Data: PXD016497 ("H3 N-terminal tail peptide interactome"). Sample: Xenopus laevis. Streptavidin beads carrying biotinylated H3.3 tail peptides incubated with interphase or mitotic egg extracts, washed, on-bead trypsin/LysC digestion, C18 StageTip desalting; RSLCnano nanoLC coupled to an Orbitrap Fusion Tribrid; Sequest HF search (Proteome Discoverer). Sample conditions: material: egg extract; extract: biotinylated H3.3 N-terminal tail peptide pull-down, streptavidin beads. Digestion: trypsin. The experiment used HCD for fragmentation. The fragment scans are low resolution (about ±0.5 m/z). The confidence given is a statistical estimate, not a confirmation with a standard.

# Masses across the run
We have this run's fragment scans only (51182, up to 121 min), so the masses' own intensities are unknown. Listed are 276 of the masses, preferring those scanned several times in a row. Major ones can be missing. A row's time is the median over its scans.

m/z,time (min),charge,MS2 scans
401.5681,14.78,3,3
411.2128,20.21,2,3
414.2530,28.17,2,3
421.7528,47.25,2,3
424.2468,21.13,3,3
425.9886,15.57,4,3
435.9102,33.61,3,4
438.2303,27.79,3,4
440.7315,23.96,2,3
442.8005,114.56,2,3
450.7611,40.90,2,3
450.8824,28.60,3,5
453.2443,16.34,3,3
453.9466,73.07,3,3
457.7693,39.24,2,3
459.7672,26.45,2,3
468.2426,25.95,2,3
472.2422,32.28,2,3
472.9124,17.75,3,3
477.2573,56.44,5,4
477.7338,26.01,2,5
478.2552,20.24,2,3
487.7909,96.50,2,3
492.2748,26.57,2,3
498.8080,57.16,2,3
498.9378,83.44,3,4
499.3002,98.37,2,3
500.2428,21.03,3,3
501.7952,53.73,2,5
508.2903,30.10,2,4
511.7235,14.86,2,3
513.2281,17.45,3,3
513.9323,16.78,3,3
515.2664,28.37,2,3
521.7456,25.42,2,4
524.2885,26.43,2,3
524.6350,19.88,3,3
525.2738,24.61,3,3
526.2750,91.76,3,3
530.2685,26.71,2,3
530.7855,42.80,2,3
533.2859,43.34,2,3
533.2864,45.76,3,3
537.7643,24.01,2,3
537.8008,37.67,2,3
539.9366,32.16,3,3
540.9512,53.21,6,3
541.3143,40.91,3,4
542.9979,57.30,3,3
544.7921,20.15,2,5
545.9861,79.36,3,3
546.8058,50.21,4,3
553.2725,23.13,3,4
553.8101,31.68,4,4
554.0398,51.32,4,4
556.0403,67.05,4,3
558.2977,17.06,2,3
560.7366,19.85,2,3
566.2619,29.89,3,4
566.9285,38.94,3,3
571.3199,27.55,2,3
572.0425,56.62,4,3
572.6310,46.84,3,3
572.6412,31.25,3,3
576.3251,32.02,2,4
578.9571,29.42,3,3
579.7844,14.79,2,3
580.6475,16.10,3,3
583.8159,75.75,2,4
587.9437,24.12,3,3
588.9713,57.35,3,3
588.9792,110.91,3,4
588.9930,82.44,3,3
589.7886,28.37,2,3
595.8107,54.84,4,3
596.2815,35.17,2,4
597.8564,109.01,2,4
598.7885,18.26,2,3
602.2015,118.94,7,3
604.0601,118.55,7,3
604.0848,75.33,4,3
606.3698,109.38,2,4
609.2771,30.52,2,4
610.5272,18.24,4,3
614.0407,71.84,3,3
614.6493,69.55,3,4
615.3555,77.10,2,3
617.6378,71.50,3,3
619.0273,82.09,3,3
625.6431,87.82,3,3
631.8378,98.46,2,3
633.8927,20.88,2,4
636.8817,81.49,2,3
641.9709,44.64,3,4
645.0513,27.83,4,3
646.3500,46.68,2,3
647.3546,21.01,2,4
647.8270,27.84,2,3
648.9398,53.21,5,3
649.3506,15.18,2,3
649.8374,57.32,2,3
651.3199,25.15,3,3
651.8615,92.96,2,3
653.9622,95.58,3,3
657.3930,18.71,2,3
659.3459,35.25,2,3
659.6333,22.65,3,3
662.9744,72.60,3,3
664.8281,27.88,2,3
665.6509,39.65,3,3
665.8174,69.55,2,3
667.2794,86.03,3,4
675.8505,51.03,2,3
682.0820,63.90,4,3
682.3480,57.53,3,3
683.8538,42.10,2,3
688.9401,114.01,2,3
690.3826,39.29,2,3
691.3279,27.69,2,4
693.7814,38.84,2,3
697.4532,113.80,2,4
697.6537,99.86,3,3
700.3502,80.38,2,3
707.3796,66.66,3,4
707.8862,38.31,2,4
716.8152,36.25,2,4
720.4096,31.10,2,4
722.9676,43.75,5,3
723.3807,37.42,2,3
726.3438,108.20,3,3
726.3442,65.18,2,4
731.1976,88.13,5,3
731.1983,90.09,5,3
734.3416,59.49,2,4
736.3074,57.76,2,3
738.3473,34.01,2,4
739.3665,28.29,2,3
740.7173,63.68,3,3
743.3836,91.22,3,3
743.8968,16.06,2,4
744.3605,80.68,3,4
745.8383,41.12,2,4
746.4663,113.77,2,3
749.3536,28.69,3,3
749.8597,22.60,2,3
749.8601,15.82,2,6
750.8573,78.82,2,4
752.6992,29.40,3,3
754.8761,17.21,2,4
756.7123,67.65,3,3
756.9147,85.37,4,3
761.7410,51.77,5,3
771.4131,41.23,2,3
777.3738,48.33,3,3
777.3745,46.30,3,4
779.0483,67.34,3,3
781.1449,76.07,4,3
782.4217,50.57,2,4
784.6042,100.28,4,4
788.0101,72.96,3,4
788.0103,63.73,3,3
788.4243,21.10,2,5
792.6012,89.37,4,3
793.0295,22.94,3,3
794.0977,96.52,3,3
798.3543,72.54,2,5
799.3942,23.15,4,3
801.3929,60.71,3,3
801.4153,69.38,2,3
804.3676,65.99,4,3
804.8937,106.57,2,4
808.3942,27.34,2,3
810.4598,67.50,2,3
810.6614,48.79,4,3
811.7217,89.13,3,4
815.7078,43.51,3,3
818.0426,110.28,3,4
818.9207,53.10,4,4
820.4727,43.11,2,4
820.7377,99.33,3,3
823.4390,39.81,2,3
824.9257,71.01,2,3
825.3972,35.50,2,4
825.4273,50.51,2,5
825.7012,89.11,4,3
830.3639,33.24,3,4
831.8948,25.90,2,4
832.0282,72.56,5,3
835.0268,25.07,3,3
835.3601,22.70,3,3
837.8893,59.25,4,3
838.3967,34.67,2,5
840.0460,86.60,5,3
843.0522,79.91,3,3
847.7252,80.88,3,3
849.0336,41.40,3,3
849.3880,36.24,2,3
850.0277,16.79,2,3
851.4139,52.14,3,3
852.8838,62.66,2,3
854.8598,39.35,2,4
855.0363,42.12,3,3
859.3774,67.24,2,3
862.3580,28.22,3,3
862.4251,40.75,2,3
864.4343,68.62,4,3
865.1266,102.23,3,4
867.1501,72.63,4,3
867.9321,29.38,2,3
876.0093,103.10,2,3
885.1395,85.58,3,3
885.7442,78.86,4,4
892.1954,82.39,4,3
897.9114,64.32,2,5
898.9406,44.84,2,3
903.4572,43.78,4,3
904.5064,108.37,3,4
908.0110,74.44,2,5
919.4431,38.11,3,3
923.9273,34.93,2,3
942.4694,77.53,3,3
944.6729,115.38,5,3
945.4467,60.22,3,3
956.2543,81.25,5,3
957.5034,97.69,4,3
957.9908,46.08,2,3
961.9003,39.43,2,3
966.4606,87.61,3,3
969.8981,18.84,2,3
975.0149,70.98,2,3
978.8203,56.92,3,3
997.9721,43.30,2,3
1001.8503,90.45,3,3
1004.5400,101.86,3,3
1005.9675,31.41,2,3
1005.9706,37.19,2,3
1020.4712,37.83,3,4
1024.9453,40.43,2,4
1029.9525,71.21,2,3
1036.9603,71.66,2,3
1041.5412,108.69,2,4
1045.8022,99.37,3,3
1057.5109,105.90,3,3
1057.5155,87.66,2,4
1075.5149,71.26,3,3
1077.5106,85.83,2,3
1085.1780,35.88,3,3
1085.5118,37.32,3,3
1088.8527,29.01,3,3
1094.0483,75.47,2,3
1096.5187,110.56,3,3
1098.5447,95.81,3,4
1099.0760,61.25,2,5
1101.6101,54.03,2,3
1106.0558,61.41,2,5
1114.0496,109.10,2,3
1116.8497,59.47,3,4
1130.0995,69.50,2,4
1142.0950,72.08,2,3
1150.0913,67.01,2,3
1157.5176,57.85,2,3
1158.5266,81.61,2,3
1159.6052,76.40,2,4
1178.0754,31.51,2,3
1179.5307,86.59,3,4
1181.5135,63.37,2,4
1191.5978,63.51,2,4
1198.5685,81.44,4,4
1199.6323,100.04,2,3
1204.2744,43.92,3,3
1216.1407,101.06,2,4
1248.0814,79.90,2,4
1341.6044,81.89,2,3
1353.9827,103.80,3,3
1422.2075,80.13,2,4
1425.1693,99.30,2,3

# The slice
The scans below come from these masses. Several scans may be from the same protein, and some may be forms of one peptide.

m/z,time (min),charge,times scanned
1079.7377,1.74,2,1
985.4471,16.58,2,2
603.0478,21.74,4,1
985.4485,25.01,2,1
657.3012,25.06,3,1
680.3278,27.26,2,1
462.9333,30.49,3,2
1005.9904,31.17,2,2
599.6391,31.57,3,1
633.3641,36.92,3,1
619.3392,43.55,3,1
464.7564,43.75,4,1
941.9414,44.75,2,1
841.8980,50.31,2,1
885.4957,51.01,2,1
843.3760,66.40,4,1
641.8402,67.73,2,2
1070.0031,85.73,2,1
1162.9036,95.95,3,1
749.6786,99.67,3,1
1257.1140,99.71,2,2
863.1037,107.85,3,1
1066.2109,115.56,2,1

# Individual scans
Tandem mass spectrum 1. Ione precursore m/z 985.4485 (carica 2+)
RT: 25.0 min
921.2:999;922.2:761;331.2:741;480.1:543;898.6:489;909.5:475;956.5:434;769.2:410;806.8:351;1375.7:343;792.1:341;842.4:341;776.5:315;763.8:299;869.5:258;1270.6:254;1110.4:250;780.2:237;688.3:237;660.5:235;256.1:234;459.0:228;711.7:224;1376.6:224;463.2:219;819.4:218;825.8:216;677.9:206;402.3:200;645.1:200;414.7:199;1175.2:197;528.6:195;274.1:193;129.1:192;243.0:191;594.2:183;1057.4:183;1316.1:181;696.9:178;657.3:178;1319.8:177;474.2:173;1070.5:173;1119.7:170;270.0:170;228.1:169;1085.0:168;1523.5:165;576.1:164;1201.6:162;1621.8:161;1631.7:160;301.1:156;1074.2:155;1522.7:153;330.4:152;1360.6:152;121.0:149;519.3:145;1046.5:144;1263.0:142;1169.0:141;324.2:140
What each peak is: 331.2: y3, 402.3: y4, 869.5: y9, 956.5: y10, 1070.5: y11, 1375.7: y14, 688.3: y14++, 1522.7: y15, 819.4: y16++, 898.6: y18++, 129.1: y1-H2O, 1621.8: b17-H2O, 1376.6: y14 isotope
What it could be: {"SSSADFGTFNSTAHSAAPSK": "very strong, 99%"}
Protein: a variant or close relative of Arf-GAP domain and FG repeat-containing protein 1 isoform X3 (agfg1.L, A0A8J0VDJ3)

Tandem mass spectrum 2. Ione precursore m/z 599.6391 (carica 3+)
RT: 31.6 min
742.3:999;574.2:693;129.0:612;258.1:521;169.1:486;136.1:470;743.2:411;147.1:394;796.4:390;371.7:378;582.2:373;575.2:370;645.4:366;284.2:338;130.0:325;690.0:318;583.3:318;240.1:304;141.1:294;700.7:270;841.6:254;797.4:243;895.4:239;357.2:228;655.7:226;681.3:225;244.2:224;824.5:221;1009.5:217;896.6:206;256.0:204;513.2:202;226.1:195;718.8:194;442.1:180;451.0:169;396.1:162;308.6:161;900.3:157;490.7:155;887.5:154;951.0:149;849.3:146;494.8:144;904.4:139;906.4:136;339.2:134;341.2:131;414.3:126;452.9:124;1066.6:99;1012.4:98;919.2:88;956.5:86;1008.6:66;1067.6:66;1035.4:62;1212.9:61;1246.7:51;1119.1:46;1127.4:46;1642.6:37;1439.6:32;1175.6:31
What each peak is: 147.1: y1, 574.2: y5, 645.4: y6, 742.3: y7, 371.7: y7++, 841.6: y8, 1009.5: y10, 1066.6: y11, 956.5: b11, 129.0: y1-H2O, 895.4: y9-NH3, 258.1: b3-H2O, 743.2: y7 isotope, 1067.6: y11 isotope
What it could be: {"STSVPASTGPAVPAPTDNK": "strong, 90%"}
Protein: Arf-GAP domain and FG repeat-containing protein 1 isoform X3 (agfg1.L, A0A8J0VDJ3)

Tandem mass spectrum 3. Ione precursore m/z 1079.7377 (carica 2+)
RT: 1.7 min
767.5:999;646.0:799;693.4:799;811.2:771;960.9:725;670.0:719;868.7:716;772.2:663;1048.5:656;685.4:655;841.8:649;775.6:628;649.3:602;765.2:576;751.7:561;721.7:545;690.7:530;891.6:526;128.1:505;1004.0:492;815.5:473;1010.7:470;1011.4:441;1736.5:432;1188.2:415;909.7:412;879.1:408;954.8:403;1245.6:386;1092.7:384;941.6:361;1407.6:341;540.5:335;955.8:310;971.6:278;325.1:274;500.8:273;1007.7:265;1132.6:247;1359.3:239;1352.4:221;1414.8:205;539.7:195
What each peak is: no ion series assigned
What it could be: unidentified

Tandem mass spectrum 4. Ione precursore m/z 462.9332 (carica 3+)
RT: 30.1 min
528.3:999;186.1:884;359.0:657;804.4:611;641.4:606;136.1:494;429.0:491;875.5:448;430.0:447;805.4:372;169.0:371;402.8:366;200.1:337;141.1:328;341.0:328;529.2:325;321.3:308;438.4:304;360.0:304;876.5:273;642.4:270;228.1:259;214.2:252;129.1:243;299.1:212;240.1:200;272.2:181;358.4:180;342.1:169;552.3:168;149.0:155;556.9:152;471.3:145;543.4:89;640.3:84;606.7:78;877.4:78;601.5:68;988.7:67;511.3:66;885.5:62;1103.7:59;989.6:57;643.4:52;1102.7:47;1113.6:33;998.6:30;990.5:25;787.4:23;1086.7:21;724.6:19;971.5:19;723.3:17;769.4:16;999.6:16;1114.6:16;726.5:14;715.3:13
What each peak is: 272.2: y2, 471.3: y4, 528.3: y5, 641.4: y6, 321.3: y6++, 804.4: y7, 402.8: y7++, 875.5: y8, 438.4: y8++, 988.7: y9, 1102.7: y10, 552.3: y10++, 601.5: y11++, 186.1: b2, 606.7: b12++, 511.3: y5-NH3, 787.4: y7-NH3, 169.0: b2-NH3, 136.1: Y immonium, 529.2: y5 isotope, 642.4: y6 isotope, 805.4: y7 isotope, 876.5: y8 isotope
What it could be: {"ANVNLAYLGAKPR": "very strong, 99%"}
Protein: RNA-binding protein 24-A (rbm24-a, Q6GQD3) (or a close relative)

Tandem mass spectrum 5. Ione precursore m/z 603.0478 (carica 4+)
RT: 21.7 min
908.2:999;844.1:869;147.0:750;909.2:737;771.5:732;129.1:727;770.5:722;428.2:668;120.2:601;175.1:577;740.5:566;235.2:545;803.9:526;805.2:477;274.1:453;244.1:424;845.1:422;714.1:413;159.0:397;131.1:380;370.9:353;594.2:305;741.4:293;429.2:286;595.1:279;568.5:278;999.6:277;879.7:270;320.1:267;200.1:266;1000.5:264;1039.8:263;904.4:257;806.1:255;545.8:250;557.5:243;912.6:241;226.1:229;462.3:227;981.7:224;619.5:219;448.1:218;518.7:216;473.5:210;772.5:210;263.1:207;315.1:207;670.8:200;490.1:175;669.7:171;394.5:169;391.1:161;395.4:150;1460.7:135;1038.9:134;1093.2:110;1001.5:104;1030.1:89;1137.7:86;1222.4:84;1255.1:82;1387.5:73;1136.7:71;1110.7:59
What each peak is: 147.0: y1, 428.2: y4, 740.5: y7, 370.9: y7++, 912.6: y9, 999.6: y10, 1136.7: y11, 619.5: y12++, 669.7: y13++, 770.5: y15++, 844.1: y16++, 879.7: y17++, 908.2: y18++, 981.7: y19++, 1038.9: y20++, 175.1: b2, 448.1: b5, 1039.8: b21++, 129.1: y1-H2O, 1030.1: y20-H2O++, 315.1: b4-H2O, 120.2: F immonium, 741.4: y7 isotope
What it could be: {"SSSADFGAFNSTTHSTAPSKPALK": "very strong, 99%"}
Protein: Arf-GAP domain and FG repeat-containing protein 1 isoform X3 (agfg1.L, A0A8J0VDJ3)

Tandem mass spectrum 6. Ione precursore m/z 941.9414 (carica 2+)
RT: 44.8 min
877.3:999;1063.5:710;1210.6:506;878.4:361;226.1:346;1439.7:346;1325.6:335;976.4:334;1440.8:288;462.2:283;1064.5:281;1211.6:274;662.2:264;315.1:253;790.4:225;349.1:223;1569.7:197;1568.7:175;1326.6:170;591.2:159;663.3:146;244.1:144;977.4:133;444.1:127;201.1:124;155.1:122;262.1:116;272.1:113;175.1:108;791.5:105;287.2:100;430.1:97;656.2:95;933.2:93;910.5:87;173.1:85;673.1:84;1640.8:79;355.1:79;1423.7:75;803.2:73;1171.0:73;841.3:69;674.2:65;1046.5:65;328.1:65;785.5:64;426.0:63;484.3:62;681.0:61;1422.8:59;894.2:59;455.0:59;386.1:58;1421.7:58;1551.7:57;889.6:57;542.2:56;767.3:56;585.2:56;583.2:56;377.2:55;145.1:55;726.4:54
What each peak is: 175.1: y1, 262.1: y2, 349.1: y3, 462.2: y4, 591.2: y5, 662.2: y6, 790.4: y7, 877.3: y8, 976.4: y9, 1063.5: y10, 1210.6: y11, 1325.6: y12, 1439.7: y13, 1568.7: y14, 173.1: b2, 244.1: b3, 315.1: b4, 444.1: b5, 673.1: b7, 1046.5: y10-NH3, 1551.7: y14-NH3, 155.1: b2-H2O, 226.1: b3-H2O, 426.0: b5-H2O, 656.2: b7-NH3, 803.2: b8-NH3, 145.1: a2, 933.2: p-H2O++, 663.3: y6 isotope, 791.5: y7 isotope, 878.4: y8 isotope, 977.4: y9 isotope, 1064.5: y10 isotope, 1211.6: y11 isotope, 1326.6: y12 isotope, 1440.8: y13 isotope, 1569.7: y14 isotope
What it could be: {"ATAAENDFSVSQAELSSR": "very strong, 99%"}
Protein: ATP-binding cassette sub-family F member 1 (abcf1.L, Q66J73)

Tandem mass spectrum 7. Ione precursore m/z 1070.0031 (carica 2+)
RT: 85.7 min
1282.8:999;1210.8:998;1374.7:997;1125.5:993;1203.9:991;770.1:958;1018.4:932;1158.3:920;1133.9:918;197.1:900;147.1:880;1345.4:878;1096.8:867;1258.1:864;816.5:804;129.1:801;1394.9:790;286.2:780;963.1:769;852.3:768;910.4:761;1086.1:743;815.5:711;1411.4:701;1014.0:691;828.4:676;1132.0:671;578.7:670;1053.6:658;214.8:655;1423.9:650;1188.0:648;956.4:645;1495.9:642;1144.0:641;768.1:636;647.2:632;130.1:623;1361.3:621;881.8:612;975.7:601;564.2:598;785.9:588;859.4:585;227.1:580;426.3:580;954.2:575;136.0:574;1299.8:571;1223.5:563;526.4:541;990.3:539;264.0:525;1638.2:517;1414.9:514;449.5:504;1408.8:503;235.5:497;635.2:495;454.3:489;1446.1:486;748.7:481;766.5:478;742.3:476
What each peak is: no ion series assigned
What it could be: not identified

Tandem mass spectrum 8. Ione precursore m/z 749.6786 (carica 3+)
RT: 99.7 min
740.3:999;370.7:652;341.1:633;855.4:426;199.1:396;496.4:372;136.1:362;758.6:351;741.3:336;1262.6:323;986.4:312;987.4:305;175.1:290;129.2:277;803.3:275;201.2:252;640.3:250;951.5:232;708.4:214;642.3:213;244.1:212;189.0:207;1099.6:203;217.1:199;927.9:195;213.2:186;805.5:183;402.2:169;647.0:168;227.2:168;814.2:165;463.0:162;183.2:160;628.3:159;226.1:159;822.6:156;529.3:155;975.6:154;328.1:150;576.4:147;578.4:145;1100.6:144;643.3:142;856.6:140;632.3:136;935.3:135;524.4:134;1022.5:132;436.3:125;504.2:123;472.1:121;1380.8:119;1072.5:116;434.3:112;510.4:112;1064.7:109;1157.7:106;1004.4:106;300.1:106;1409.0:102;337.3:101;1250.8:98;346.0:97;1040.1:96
What each peak is: 175.1: y1, 496.4: y4, 740.3: y6, 370.7: y6++, 855.4: y7, 986.4: y8, 1099.6: y9, 1262.6: y10, 951.5: y16++, 217.1: b2, 346.0: b3, 803.3: b14++, 199.1: b2-H2O, 328.1: b3-H2O, 136.1: Y immonium, 741.3: y6 isotope, 1100.6: y9 isotope
What it could be: {"DTEPQDPAMYLMDPFALHR": "very strong, 99%"}
Protein: Uncharacterized protein LOC495425 isoform X1 (mlf2.S, A0A8J0T501)

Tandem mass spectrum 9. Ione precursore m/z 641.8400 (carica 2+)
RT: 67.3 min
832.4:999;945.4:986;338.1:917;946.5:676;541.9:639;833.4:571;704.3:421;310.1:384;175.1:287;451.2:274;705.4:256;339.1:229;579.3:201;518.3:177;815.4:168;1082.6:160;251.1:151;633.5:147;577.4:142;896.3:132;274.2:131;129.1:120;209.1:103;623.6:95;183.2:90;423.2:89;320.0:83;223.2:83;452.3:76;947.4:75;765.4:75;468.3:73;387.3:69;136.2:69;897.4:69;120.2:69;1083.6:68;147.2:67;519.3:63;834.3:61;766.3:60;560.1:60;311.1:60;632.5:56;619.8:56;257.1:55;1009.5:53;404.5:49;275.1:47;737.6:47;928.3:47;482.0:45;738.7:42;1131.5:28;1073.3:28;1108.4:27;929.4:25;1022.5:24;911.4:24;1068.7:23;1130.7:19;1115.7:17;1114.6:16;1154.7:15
What each peak is: 175.1: y1, 274.2: y2, 387.3: y3, 518.3: y4, 704.3: y5, 832.4: y6, 945.4: y7, 1082.6: y8, 541.9: y8++, 577.4: y9++, 338.1: b3, 451.2: b4, 579.3: b5, 765.4: b6, 896.3: b7, 1009.5: b8, 1108.4: b9, 257.1: y2-NH3, 815.4: y6-NH3, 320.0: b3-H2O, 310.1: a3, 423.2: a4, 452.3: b4 isotope, 519.3: y4 isotope, 833.4: y6 isotope, 897.4: b7 isotope, 946.5: y7 isotope, 1083.6: y8 isotope
What it could be: {"[Acetyl]-SAHLQWMIVR": "very strong, 99%"}
Protein: Large ribosomal subunit protein eL28 (XELAEV_18035949mg, A0A974CGN8)

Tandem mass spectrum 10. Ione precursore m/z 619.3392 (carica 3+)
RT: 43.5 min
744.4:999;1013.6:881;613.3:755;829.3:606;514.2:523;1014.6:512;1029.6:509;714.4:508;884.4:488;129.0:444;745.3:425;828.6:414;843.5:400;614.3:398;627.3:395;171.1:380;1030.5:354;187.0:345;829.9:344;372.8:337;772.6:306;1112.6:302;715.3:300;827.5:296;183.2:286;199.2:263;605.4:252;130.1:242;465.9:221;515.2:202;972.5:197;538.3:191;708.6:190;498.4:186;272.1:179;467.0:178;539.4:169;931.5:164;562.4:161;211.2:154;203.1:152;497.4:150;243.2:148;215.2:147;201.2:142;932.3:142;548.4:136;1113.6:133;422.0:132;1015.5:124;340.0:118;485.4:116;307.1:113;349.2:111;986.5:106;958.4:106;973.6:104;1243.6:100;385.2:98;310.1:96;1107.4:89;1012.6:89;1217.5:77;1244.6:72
What each peak is: 272.1: y2, 514.2: y4, 307.1: y5++, 744.4: y6, 372.8: y6++, 843.5: y7, 972.5: y8, 1029.6: y9, 385.2: b3, 627.3: b5, 714.4: b6, 827.5: b7, 884.4: b8, 1013.6: b9, 1112.6: b10, 1243.6: b11, 1012.6: y9-NH3, 129.0: a1, 498.4: b4 or b9-H2O++, 715.3: b6 isotope, 745.3: y6 isotope, 973.6: y8 isotope, 1014.6: b9 isotope, 1030.5: y9 isotope, 1113.6: b10 isotope, 1244.6: b11 isotope
What it could be: {"REVLESLGEVMVNKPR": "very strong, 99%"}
Protein: ATP-binding cassette sub-family F member 1 (abcf1.L, Q66J73)

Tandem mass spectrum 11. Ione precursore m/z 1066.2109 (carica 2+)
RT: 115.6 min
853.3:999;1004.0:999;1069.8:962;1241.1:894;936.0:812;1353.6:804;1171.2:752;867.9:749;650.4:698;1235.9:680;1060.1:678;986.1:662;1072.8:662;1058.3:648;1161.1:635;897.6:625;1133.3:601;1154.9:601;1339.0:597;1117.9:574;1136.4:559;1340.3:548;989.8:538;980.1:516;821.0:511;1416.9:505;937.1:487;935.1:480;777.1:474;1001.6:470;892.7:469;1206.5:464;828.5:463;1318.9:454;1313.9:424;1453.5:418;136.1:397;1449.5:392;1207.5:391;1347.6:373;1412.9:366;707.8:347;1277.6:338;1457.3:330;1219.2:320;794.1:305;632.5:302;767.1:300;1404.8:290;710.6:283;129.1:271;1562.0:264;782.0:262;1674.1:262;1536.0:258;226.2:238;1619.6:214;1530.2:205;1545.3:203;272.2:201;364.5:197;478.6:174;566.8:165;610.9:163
What each peak is: no ion series assigned
What it could be: unassigned

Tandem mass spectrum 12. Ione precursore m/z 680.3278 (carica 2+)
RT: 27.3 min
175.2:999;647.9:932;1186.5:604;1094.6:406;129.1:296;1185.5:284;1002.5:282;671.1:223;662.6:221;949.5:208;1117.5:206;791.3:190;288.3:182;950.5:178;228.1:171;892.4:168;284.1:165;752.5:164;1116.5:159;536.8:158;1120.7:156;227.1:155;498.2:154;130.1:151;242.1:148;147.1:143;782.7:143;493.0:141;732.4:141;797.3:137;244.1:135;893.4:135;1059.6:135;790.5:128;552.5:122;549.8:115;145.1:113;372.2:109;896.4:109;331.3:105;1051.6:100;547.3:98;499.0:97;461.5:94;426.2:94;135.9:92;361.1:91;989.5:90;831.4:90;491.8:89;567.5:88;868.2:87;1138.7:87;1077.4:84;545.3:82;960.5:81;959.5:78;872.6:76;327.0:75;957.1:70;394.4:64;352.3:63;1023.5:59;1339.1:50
What each peak is: 175.2: y1, 361.1: y3, 896.4: y8, 1059.6: y9, 1116.5: y10, 244.1: b2, 1185.5: b11, 227.1: b2-NH3, 284.1: b3-NH3, 671.1: p-H2O++, 135.9: Y immonium
What it could be: {"SRGYGFVTMADR": "very strong, 99%"}
Protein: RNA-binding protein 24-A (rbm24-a, Q6GQD3) (or a close relative)

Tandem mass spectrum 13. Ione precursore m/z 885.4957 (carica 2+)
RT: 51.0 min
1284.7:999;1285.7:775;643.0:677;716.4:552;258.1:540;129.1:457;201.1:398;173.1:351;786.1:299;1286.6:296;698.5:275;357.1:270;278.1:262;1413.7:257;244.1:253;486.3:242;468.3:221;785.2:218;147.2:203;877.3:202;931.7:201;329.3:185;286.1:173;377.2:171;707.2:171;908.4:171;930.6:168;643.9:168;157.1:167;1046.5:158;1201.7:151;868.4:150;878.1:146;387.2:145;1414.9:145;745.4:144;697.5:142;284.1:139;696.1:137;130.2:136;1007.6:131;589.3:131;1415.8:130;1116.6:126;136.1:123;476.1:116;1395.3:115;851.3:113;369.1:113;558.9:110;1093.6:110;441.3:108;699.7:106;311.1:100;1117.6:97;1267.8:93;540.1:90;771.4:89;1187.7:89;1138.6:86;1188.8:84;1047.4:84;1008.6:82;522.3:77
What each peak is: 147.2: y1, 278.1: y2, 377.2: y3, 589.3: y5, 745.4: y7, 930.6: y9, 1116.6: y11, 558.9: y11++, 1187.7: y12, 1284.7: y13, 643.0: y13++, 1413.7: y14, 201.1: b2, 258.1: b3, 357.1: b4, 486.3: b5, 129.1: y1-H2O, 468.3: b5-H2O, 1007.6: b11-H2O, 173.1: a2, 329.3: a4, 697.5: a8 or b15++, 1008.6: b11-H2O isotope, 1117.6: y11 isotope, 1188.8: y12 isotope, 1285.7: y13 isotope, 1414.9: y14 isotope
What it could be: {"TVGVEPAADGKGVIVVMK": "very strong, 99%"}
Protein: Large ribosomal subunit protein eL28 (XELAEV_18035949mg, A0A974CGN8)

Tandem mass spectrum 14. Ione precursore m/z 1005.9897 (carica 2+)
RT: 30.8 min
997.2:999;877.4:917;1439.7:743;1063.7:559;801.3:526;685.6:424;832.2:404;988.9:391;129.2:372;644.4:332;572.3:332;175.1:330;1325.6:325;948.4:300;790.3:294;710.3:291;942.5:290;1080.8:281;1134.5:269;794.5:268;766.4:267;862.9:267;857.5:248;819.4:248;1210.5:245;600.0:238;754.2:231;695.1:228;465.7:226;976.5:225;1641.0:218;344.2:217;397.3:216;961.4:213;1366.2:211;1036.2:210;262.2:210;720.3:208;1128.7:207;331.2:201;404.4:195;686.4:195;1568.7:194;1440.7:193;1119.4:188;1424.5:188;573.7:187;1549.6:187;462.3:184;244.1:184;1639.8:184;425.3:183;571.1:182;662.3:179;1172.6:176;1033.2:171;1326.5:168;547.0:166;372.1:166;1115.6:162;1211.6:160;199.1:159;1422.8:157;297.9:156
Against scan 6, the neutral mass is about 128.10 Da heavier. Recurring here: that scan's y7, y8, y9, y10, y11, y12, y13 and y14. Moved by the same mass: scan 6's b3 to 372.1 (b4 here), b5 to 572.3 (b6 here), b7 to 801.3 (b8 here).
What each peak is: 175.1: y1, 262.2: y2, 462.3: y4, 662.3: y6, 790.3: y7, 877.4: y8, 976.5: y9, 1063.7: y10, 1210.5: y11, 1325.6: y12, 1439.7: y13, 720.3: y13++, 1568.7: y14, 1639.8: y15, 372.1: b4, 572.3: b6, 686.4: b7, 801.3: b8, 948.4: b9, 1134.5: b11, 1549.6: b15, 832.2: b16++, 244.1: y2-H2O, 331.2: y3-H2O, 425.3: b5-H2O, 344.2: a4, 997.2: p-H2O++, 1211.6: y11 isotope, 1326.5: y12 isotope, 1440.7: y13 isotope, 1641.0: y15 isotope
What it could be: {"KATAAENDFSVSQAELSSR": "very strong, 99%"}
Protein: ATP-binding cassette sub-family F member 1 (abcf1.L, Q66J73)

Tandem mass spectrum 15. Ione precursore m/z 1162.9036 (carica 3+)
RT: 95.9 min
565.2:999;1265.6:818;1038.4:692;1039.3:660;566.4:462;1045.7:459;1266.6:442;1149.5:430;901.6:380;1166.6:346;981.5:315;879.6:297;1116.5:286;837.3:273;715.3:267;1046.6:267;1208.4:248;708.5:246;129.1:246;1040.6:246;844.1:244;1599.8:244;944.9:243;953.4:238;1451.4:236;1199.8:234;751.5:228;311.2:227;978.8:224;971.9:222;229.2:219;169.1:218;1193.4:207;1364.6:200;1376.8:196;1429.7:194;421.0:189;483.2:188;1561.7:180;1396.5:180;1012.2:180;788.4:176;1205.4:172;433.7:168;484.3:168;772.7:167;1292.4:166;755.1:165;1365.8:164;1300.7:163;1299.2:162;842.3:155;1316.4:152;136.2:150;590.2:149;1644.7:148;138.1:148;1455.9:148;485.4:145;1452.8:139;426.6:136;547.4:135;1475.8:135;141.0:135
What each peak is: 565.2: y5, 837.3: y8, 981.5: y10, 1038.4: y11, 1166.6: y12, 1265.6: y13, 1364.6: y14, 1045.7: b10, 1116.5: b11, 1300.7: b13, 708.5: b14++, 879.6: b17++, 944.9: b18++, 129.1: y1-H2O, 1149.5: y12-NH3, 311.2: b3-H2O, 1452.8: b29-H2O++, 136.2: Y immonium, 566.4: y5 isotope, 1046.6: b10 isotope, 1266.6: y13 isotope, 1365.8: y14 isotope
What it could be: {"ISQPAADKYAALADLDNMFSVVQGGSSGQPSSFK": "strong, 90%"}
Protein: Arf-GAP domain and FG repeat-containing protein 1 isoform X3 (agfg1.L, A0A8J0VDJ3)

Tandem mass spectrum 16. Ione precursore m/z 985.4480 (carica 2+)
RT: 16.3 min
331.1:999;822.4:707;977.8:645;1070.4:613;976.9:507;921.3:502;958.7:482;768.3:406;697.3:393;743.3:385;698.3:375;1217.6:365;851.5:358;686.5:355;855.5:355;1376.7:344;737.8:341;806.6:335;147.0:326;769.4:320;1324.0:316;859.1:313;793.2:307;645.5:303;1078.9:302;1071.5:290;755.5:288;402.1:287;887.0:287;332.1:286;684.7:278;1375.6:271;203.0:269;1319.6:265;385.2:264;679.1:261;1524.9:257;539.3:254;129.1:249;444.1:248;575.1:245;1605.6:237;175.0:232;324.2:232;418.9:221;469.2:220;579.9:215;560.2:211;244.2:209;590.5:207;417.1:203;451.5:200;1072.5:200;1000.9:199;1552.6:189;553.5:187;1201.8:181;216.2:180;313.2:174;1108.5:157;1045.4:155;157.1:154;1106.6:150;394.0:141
The same precursor as scan 1, but 9 min earlier. Recurring here: that scan's y3, y4, y11 and y14.
What each peak is: 331.1: y3, 402.1: y4, 560.2: y6, 697.3: y7, 768.3: y8, 1070.4: y11, 1217.6: y12, 1375.6: y14, 175.0: b2, 385.2: y4-NH3, 157.1: b2-H2O, 147.0: y1 or a2, 976.9: p-H2O++, 1071.5: y11 isotope
What it could be: {"SSSADFGTFNSTAHSAAPSK": "very strong, 99%"}
Protein: a variant or close relative of Arf-GAP domain and FG repeat-containing protein 1 isoform X3 (agfg1.L, A0A8J0VDJ3)

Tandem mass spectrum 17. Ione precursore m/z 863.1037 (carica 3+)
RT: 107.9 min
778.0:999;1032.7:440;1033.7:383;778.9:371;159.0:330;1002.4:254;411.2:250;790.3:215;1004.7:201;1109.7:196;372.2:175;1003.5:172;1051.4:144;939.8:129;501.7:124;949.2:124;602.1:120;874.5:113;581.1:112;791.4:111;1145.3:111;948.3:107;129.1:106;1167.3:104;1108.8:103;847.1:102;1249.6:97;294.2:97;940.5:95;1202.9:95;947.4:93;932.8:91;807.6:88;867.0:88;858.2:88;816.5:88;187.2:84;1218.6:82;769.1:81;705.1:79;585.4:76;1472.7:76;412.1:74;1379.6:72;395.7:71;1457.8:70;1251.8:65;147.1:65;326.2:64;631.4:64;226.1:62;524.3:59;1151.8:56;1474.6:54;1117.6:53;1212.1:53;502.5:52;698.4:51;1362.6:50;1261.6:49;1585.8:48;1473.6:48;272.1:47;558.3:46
What each peak is: 147.1: y1, 372.2: y3, 790.3: y6, 395.7: y6++, 1002.4: y8, 501.7: y8++, 558.3: y9++, 816.5: y14++, 947.4: y16++, 1032.7: y18++, 411.2: b3, 524.3: b4, 581.1: b5, 1472.7: b13, 1585.8: b14, 1051.4: b18++, 1108.8: b19++, 129.1: y1-H2O, 1212.1: b21-H2O++, 159.0: W immonium, 412.1: b3 isotope, 791.4: y6 isotope, 1003.5: y8 isotope, 1473.6: b13 isotope
What it could be: {"[Gln->pyro-Glu]-QIWLGLFDDRSSAIPDFRDPQK": "very strong, 99%"}
Protein: Arf-GAP domain and FG repeat-containing protein 1 isoform X3 (agfg1.L, A0A8J0VDJ3)

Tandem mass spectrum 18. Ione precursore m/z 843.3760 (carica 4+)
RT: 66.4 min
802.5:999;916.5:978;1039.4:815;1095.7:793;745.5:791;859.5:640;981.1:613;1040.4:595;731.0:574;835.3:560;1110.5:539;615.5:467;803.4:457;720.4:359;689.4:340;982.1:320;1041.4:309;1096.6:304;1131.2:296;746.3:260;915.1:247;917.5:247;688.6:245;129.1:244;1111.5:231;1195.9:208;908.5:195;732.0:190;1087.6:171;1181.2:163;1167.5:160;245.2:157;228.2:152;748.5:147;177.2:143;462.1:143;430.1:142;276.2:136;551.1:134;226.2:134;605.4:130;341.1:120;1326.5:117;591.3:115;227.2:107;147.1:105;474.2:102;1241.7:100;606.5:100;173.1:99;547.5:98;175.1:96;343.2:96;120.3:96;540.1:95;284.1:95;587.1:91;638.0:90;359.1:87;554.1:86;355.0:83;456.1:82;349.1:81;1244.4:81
What each peak is: 175.1: y1, 276.2: y2, 462.1: y3, 591.3: y4, 720.4: y5, 835.3: y6, 1039.4: y8, 1110.5: y9, 430.1: b4, 615.5: b10++, 745.5: b12++, 802.5: b13++, 916.5: b15++, 981.1: b16++, 1095.7: b18++, 731.0: b18+++, 1131.2: b19++, 1326.5: b23++, 129.1: a1, 1040.4: y8 isotope, 1111.5: y9 isotope
What it could be: {"RTGDQEERQEFINLDENDAAGFDEEWTR": "very strong, 99%"}
Protein: Uncharacterized protein LOC495425 isoform X1 (mlf2.S, A0A8J0T501)

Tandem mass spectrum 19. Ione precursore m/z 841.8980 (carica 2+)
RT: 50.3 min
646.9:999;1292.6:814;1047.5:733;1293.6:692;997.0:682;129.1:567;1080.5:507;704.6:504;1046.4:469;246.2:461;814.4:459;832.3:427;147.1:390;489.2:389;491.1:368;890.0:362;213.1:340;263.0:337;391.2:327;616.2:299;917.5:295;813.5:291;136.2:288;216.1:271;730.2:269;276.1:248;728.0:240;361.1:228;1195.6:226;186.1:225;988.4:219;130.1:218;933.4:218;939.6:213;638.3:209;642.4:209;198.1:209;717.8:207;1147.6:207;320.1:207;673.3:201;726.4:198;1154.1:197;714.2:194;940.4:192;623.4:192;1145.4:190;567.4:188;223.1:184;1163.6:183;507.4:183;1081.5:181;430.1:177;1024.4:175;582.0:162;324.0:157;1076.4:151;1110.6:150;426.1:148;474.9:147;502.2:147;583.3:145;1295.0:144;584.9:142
What each peak is: 147.1: y1, 246.2: y2, 361.1: y3, 489.2: y4, 673.3: y6, 917.5: y8, 1080.5: y9, 1195.6: y10, 1292.6: y11, 646.9: y11++, 704.6: y12++, 129.1: b2, 276.1: b3, 391.2: b4, 1081.5: y9 isotope, 1293.6: y11 isotope
What it could be: {"AGFDPDYDEALKDVK": "very strong, 99%"}
Protein: DNA mismatch repair protein (XELAEV_18026119mg, A0A974HIR2)

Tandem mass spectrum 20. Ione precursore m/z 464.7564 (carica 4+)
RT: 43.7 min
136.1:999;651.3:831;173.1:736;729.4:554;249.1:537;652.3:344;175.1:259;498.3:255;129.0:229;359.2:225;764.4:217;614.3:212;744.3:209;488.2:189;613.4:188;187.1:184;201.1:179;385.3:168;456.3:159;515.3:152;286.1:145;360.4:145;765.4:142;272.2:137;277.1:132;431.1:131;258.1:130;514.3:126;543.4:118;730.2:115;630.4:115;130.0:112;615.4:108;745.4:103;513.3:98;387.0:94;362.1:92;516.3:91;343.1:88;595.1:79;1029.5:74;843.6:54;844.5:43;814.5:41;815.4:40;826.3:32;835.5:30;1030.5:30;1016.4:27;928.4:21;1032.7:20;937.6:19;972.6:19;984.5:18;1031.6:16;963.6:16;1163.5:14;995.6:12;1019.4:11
Same neutral mass as scan 10, in a different charge state and at about the same time. Recurring here: that scan's b3, y2, y4, y6, y7, y8 and y9.
What each peak is: 175.1: y1, 272.2: y2, 514.3: y4, 613.4: y5, 744.3: y6, 843.6: y7, 972.6: y8, 1029.5: y9, 515.3: y9++, 286.1: b2, 385.3: b3, 498.3: b4, 129.0: a1, 258.1: a2 or y4++, 745.4: y6 isotope, 1030.5: y9 isotope
What it could be: {"REVLESLGEVMVNKPR": "very strong, 99%"}
Protein: ATP-binding cassette sub-family F member 1 (abcf1.L, Q66J73)

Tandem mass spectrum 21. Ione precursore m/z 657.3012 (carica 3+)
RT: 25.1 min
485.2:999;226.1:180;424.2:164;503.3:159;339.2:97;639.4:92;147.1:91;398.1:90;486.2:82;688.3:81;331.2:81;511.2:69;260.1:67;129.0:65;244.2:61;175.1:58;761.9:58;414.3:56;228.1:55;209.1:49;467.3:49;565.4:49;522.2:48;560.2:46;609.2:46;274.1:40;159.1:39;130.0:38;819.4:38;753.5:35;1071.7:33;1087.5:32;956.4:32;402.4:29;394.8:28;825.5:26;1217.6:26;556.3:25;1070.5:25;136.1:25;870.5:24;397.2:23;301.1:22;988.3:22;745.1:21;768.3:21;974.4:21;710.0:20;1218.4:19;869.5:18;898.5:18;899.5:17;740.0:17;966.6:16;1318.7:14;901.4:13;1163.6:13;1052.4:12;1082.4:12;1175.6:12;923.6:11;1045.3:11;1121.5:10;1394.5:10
Same neutral mass as scan 16, at another charge, but 9 min later. Recurring here: that scan's b2, y3, y4, y6, y8, y11 and y12.
What each peak is: 147.1: y1, 331.2: y3, 402.4: y4, 560.2: y6, 768.3: y8, 956.4: y10, 1070.5: y11, 1217.6: y12, 609.2: y12++, 1318.7: y13, 688.3: y14++, 761.9: y15++, 819.4: y16++, 175.1: b2, 129.0: y1-H2O, 244.2: b3-H2O, 1218.4: y12 isotope
What it could be: {"SSSADFGTFNSTAHSAAPSK": "very strong, 98%"}
Protein: a variant or close relative of Arf-GAP domain and FG repeat-containing protein 1 isoform X3 (agfg1.L, A0A8J0VDJ3)

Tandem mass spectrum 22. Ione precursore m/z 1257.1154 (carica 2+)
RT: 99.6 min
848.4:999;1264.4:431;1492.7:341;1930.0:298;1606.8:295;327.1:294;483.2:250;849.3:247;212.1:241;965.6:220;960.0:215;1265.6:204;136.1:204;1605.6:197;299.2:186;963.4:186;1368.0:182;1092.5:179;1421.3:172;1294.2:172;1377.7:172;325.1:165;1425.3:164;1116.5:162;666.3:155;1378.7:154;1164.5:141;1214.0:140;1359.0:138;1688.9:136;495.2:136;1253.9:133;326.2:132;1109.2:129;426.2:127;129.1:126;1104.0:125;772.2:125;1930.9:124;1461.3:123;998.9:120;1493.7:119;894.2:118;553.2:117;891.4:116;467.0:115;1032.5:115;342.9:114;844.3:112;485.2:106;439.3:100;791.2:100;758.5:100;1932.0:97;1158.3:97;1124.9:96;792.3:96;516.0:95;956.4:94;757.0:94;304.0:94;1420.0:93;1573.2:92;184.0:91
What each peak is: 848.4: y7, 963.4: y8, 1092.5: y9, 1264.4: y11, 1377.7: y12, 1492.7: y13, 1605.6: y14, 1930.0: y17, 965.6: y17++, 327.1: b2, 426.2: b3, 495.2: b4-H2O, 891.4: b8-NH3, 299.2: a2, 485.2: a4, 849.3: y7 isotope, 1265.6: y11 isotope, 1378.7: y12 isotope, 1493.7: y13 isotope, 1930.9: y17 isotope
What it could be: {"YYVSAPNILDITAEDPSENFVR": "strong, 90%"}
Protein: a variant or close relative of Histone acetyltransferase type B catalytic subunit (hat1.S, A0A8J1M0E1)

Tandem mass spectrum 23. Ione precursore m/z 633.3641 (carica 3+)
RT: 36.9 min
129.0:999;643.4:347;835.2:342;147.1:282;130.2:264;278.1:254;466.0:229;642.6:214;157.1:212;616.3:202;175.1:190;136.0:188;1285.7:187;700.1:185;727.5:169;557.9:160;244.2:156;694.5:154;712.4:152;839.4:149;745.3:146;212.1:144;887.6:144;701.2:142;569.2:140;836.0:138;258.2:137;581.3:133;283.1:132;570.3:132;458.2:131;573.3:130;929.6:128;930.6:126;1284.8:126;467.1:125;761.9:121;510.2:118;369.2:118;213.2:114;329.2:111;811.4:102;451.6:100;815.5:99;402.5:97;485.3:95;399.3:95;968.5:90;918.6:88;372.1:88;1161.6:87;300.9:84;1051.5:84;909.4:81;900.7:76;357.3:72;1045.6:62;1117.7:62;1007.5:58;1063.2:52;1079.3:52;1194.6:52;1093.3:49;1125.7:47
Compared with scan 13, the neutral mass is about 128.09 Da heavier. The peaks in common include scan 13's y1, y2, y7 and y13. Shifted by that mass: that scan's b2 to 329.2 (b3 here).
What each peak is: 147.1: y1, 278.1: y2, 745.3: y7, 466.0: y9++, 1045.6: y10, 1284.8: y13, 835.2: y17++, 329.2: b3, 968.5: b10, 761.9: b16++, 811.4: b17++, 129.0: y1-H2O, 458.2: y4-H2O, 212.1: b2-H2O, 369.2: b4-NH3, 1007.5: b11-H2O
What it could be: {"KTVGVEPAADGKGVIVVMK": "very strong, 99%"}
Protein: Large ribosomal subunit protein eL28 (XELAEV_18035949mg, A0A974CGN8)

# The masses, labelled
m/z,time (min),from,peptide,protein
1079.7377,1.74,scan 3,unknown,-
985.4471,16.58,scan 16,SSSADFGTFNSTAHSAAPSK,a variant or close relative of agfg1.L
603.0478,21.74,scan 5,SSSADFGAFNSTTHSTAPSKPALK,agfg1.L
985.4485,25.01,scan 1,SSSADFGTFNSTAHSAAPSK,a variant or close relative of agfg1.L
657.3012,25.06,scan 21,SSSADFGTFNSTAHSAAPSK,a variant or close relative of agfg1.L
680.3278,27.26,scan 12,SRGYGFVTMADR,rbm24-a (or a close relative)
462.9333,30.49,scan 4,ANVNLAYLGAKPR,rbm24-a (or a close relative)
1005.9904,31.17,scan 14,KATAAENDFSVSQAELSSR,abcf1.L
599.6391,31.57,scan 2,STSVPASTGPAVPAPTDNK,agfg1.L
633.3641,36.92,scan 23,KTVGVEPAADGKGVIVVMK,Large ribosomal subunit protein eL28 (A0A974CGN8)
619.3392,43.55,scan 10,REVLESLGEVMVNKPR,abcf1.L
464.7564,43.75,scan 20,REVLESLGEVMVNKPR,abcf1.L
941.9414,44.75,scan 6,ATAAENDFSVSQAELSSR,abcf1.L
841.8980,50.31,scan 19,AGFDPDYDEALKDVK,DNA mismatch repair protein (A0A974HIR2)
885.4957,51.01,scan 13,TVGVEPAADGKGVIVVMK,Large ribosomal subunit protein eL28 (A0A974CGN8)
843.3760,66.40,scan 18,RTGDQEERQEFINLDENDAAGFDEEWTR,mlf2.S
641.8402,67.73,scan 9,[Acetyl]-SAHLQWMIVR,Large ribosomal subunit protein eL28 (A0A974CGN8)
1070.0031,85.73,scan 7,unknown,-
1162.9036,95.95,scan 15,ISQPAADKYAALADLDNMFSVVQGGSSGQPSSFK,agfg1.L
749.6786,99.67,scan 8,DTEPQDPAMYLMDPFALHR,mlf2.S
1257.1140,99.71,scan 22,YYVSAPNILDITAEDPSENFVR,a variant or close relative of hat1.S
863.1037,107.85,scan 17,[Gln->pyro-Glu]-QIWLGLFDDRSSAIPDFRDPQK,agfg1.L
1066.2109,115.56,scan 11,unknown,-

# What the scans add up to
- Scans 1, 2, 5, 15, 16, 17 and 21: 5 peptides of Arf-GAP domain and FG repeat-containing protein 1 isoform X3 (agfg1.L, A0A8J0VDJ3) or of its close relatives.
- Scans 4 and 12: 2 peptides of RNA-binding protein 24-A (rbm24-a, Q6GQD3). These scans cover residues 51-62 and 81-93 of its 225 residues. Each could also come from a close relative.
- Scans 6, 10, 14 and 20: 3 peptides of ATP-binding cassette sub-family F member 1 (abcf1.L, Q66J73). These scans cover residues 317-335 and 870-885 of its 888 residues.
- Scans 8 and 18: 2 peptides of Uncharacterized protein LOC495425 isoform X1 (mlf2.S, A0A8J0T501). These scans cover residues 28-46 and 196-223 of its 264 residues.
- Scans 9, 13 and 23: 3 peptides of Large ribosomal subunit protein eL28 (XELAEV_18035949mg, A0A974CGN8). These scans cover residues 34-43 and 79-97 of its 169 residues.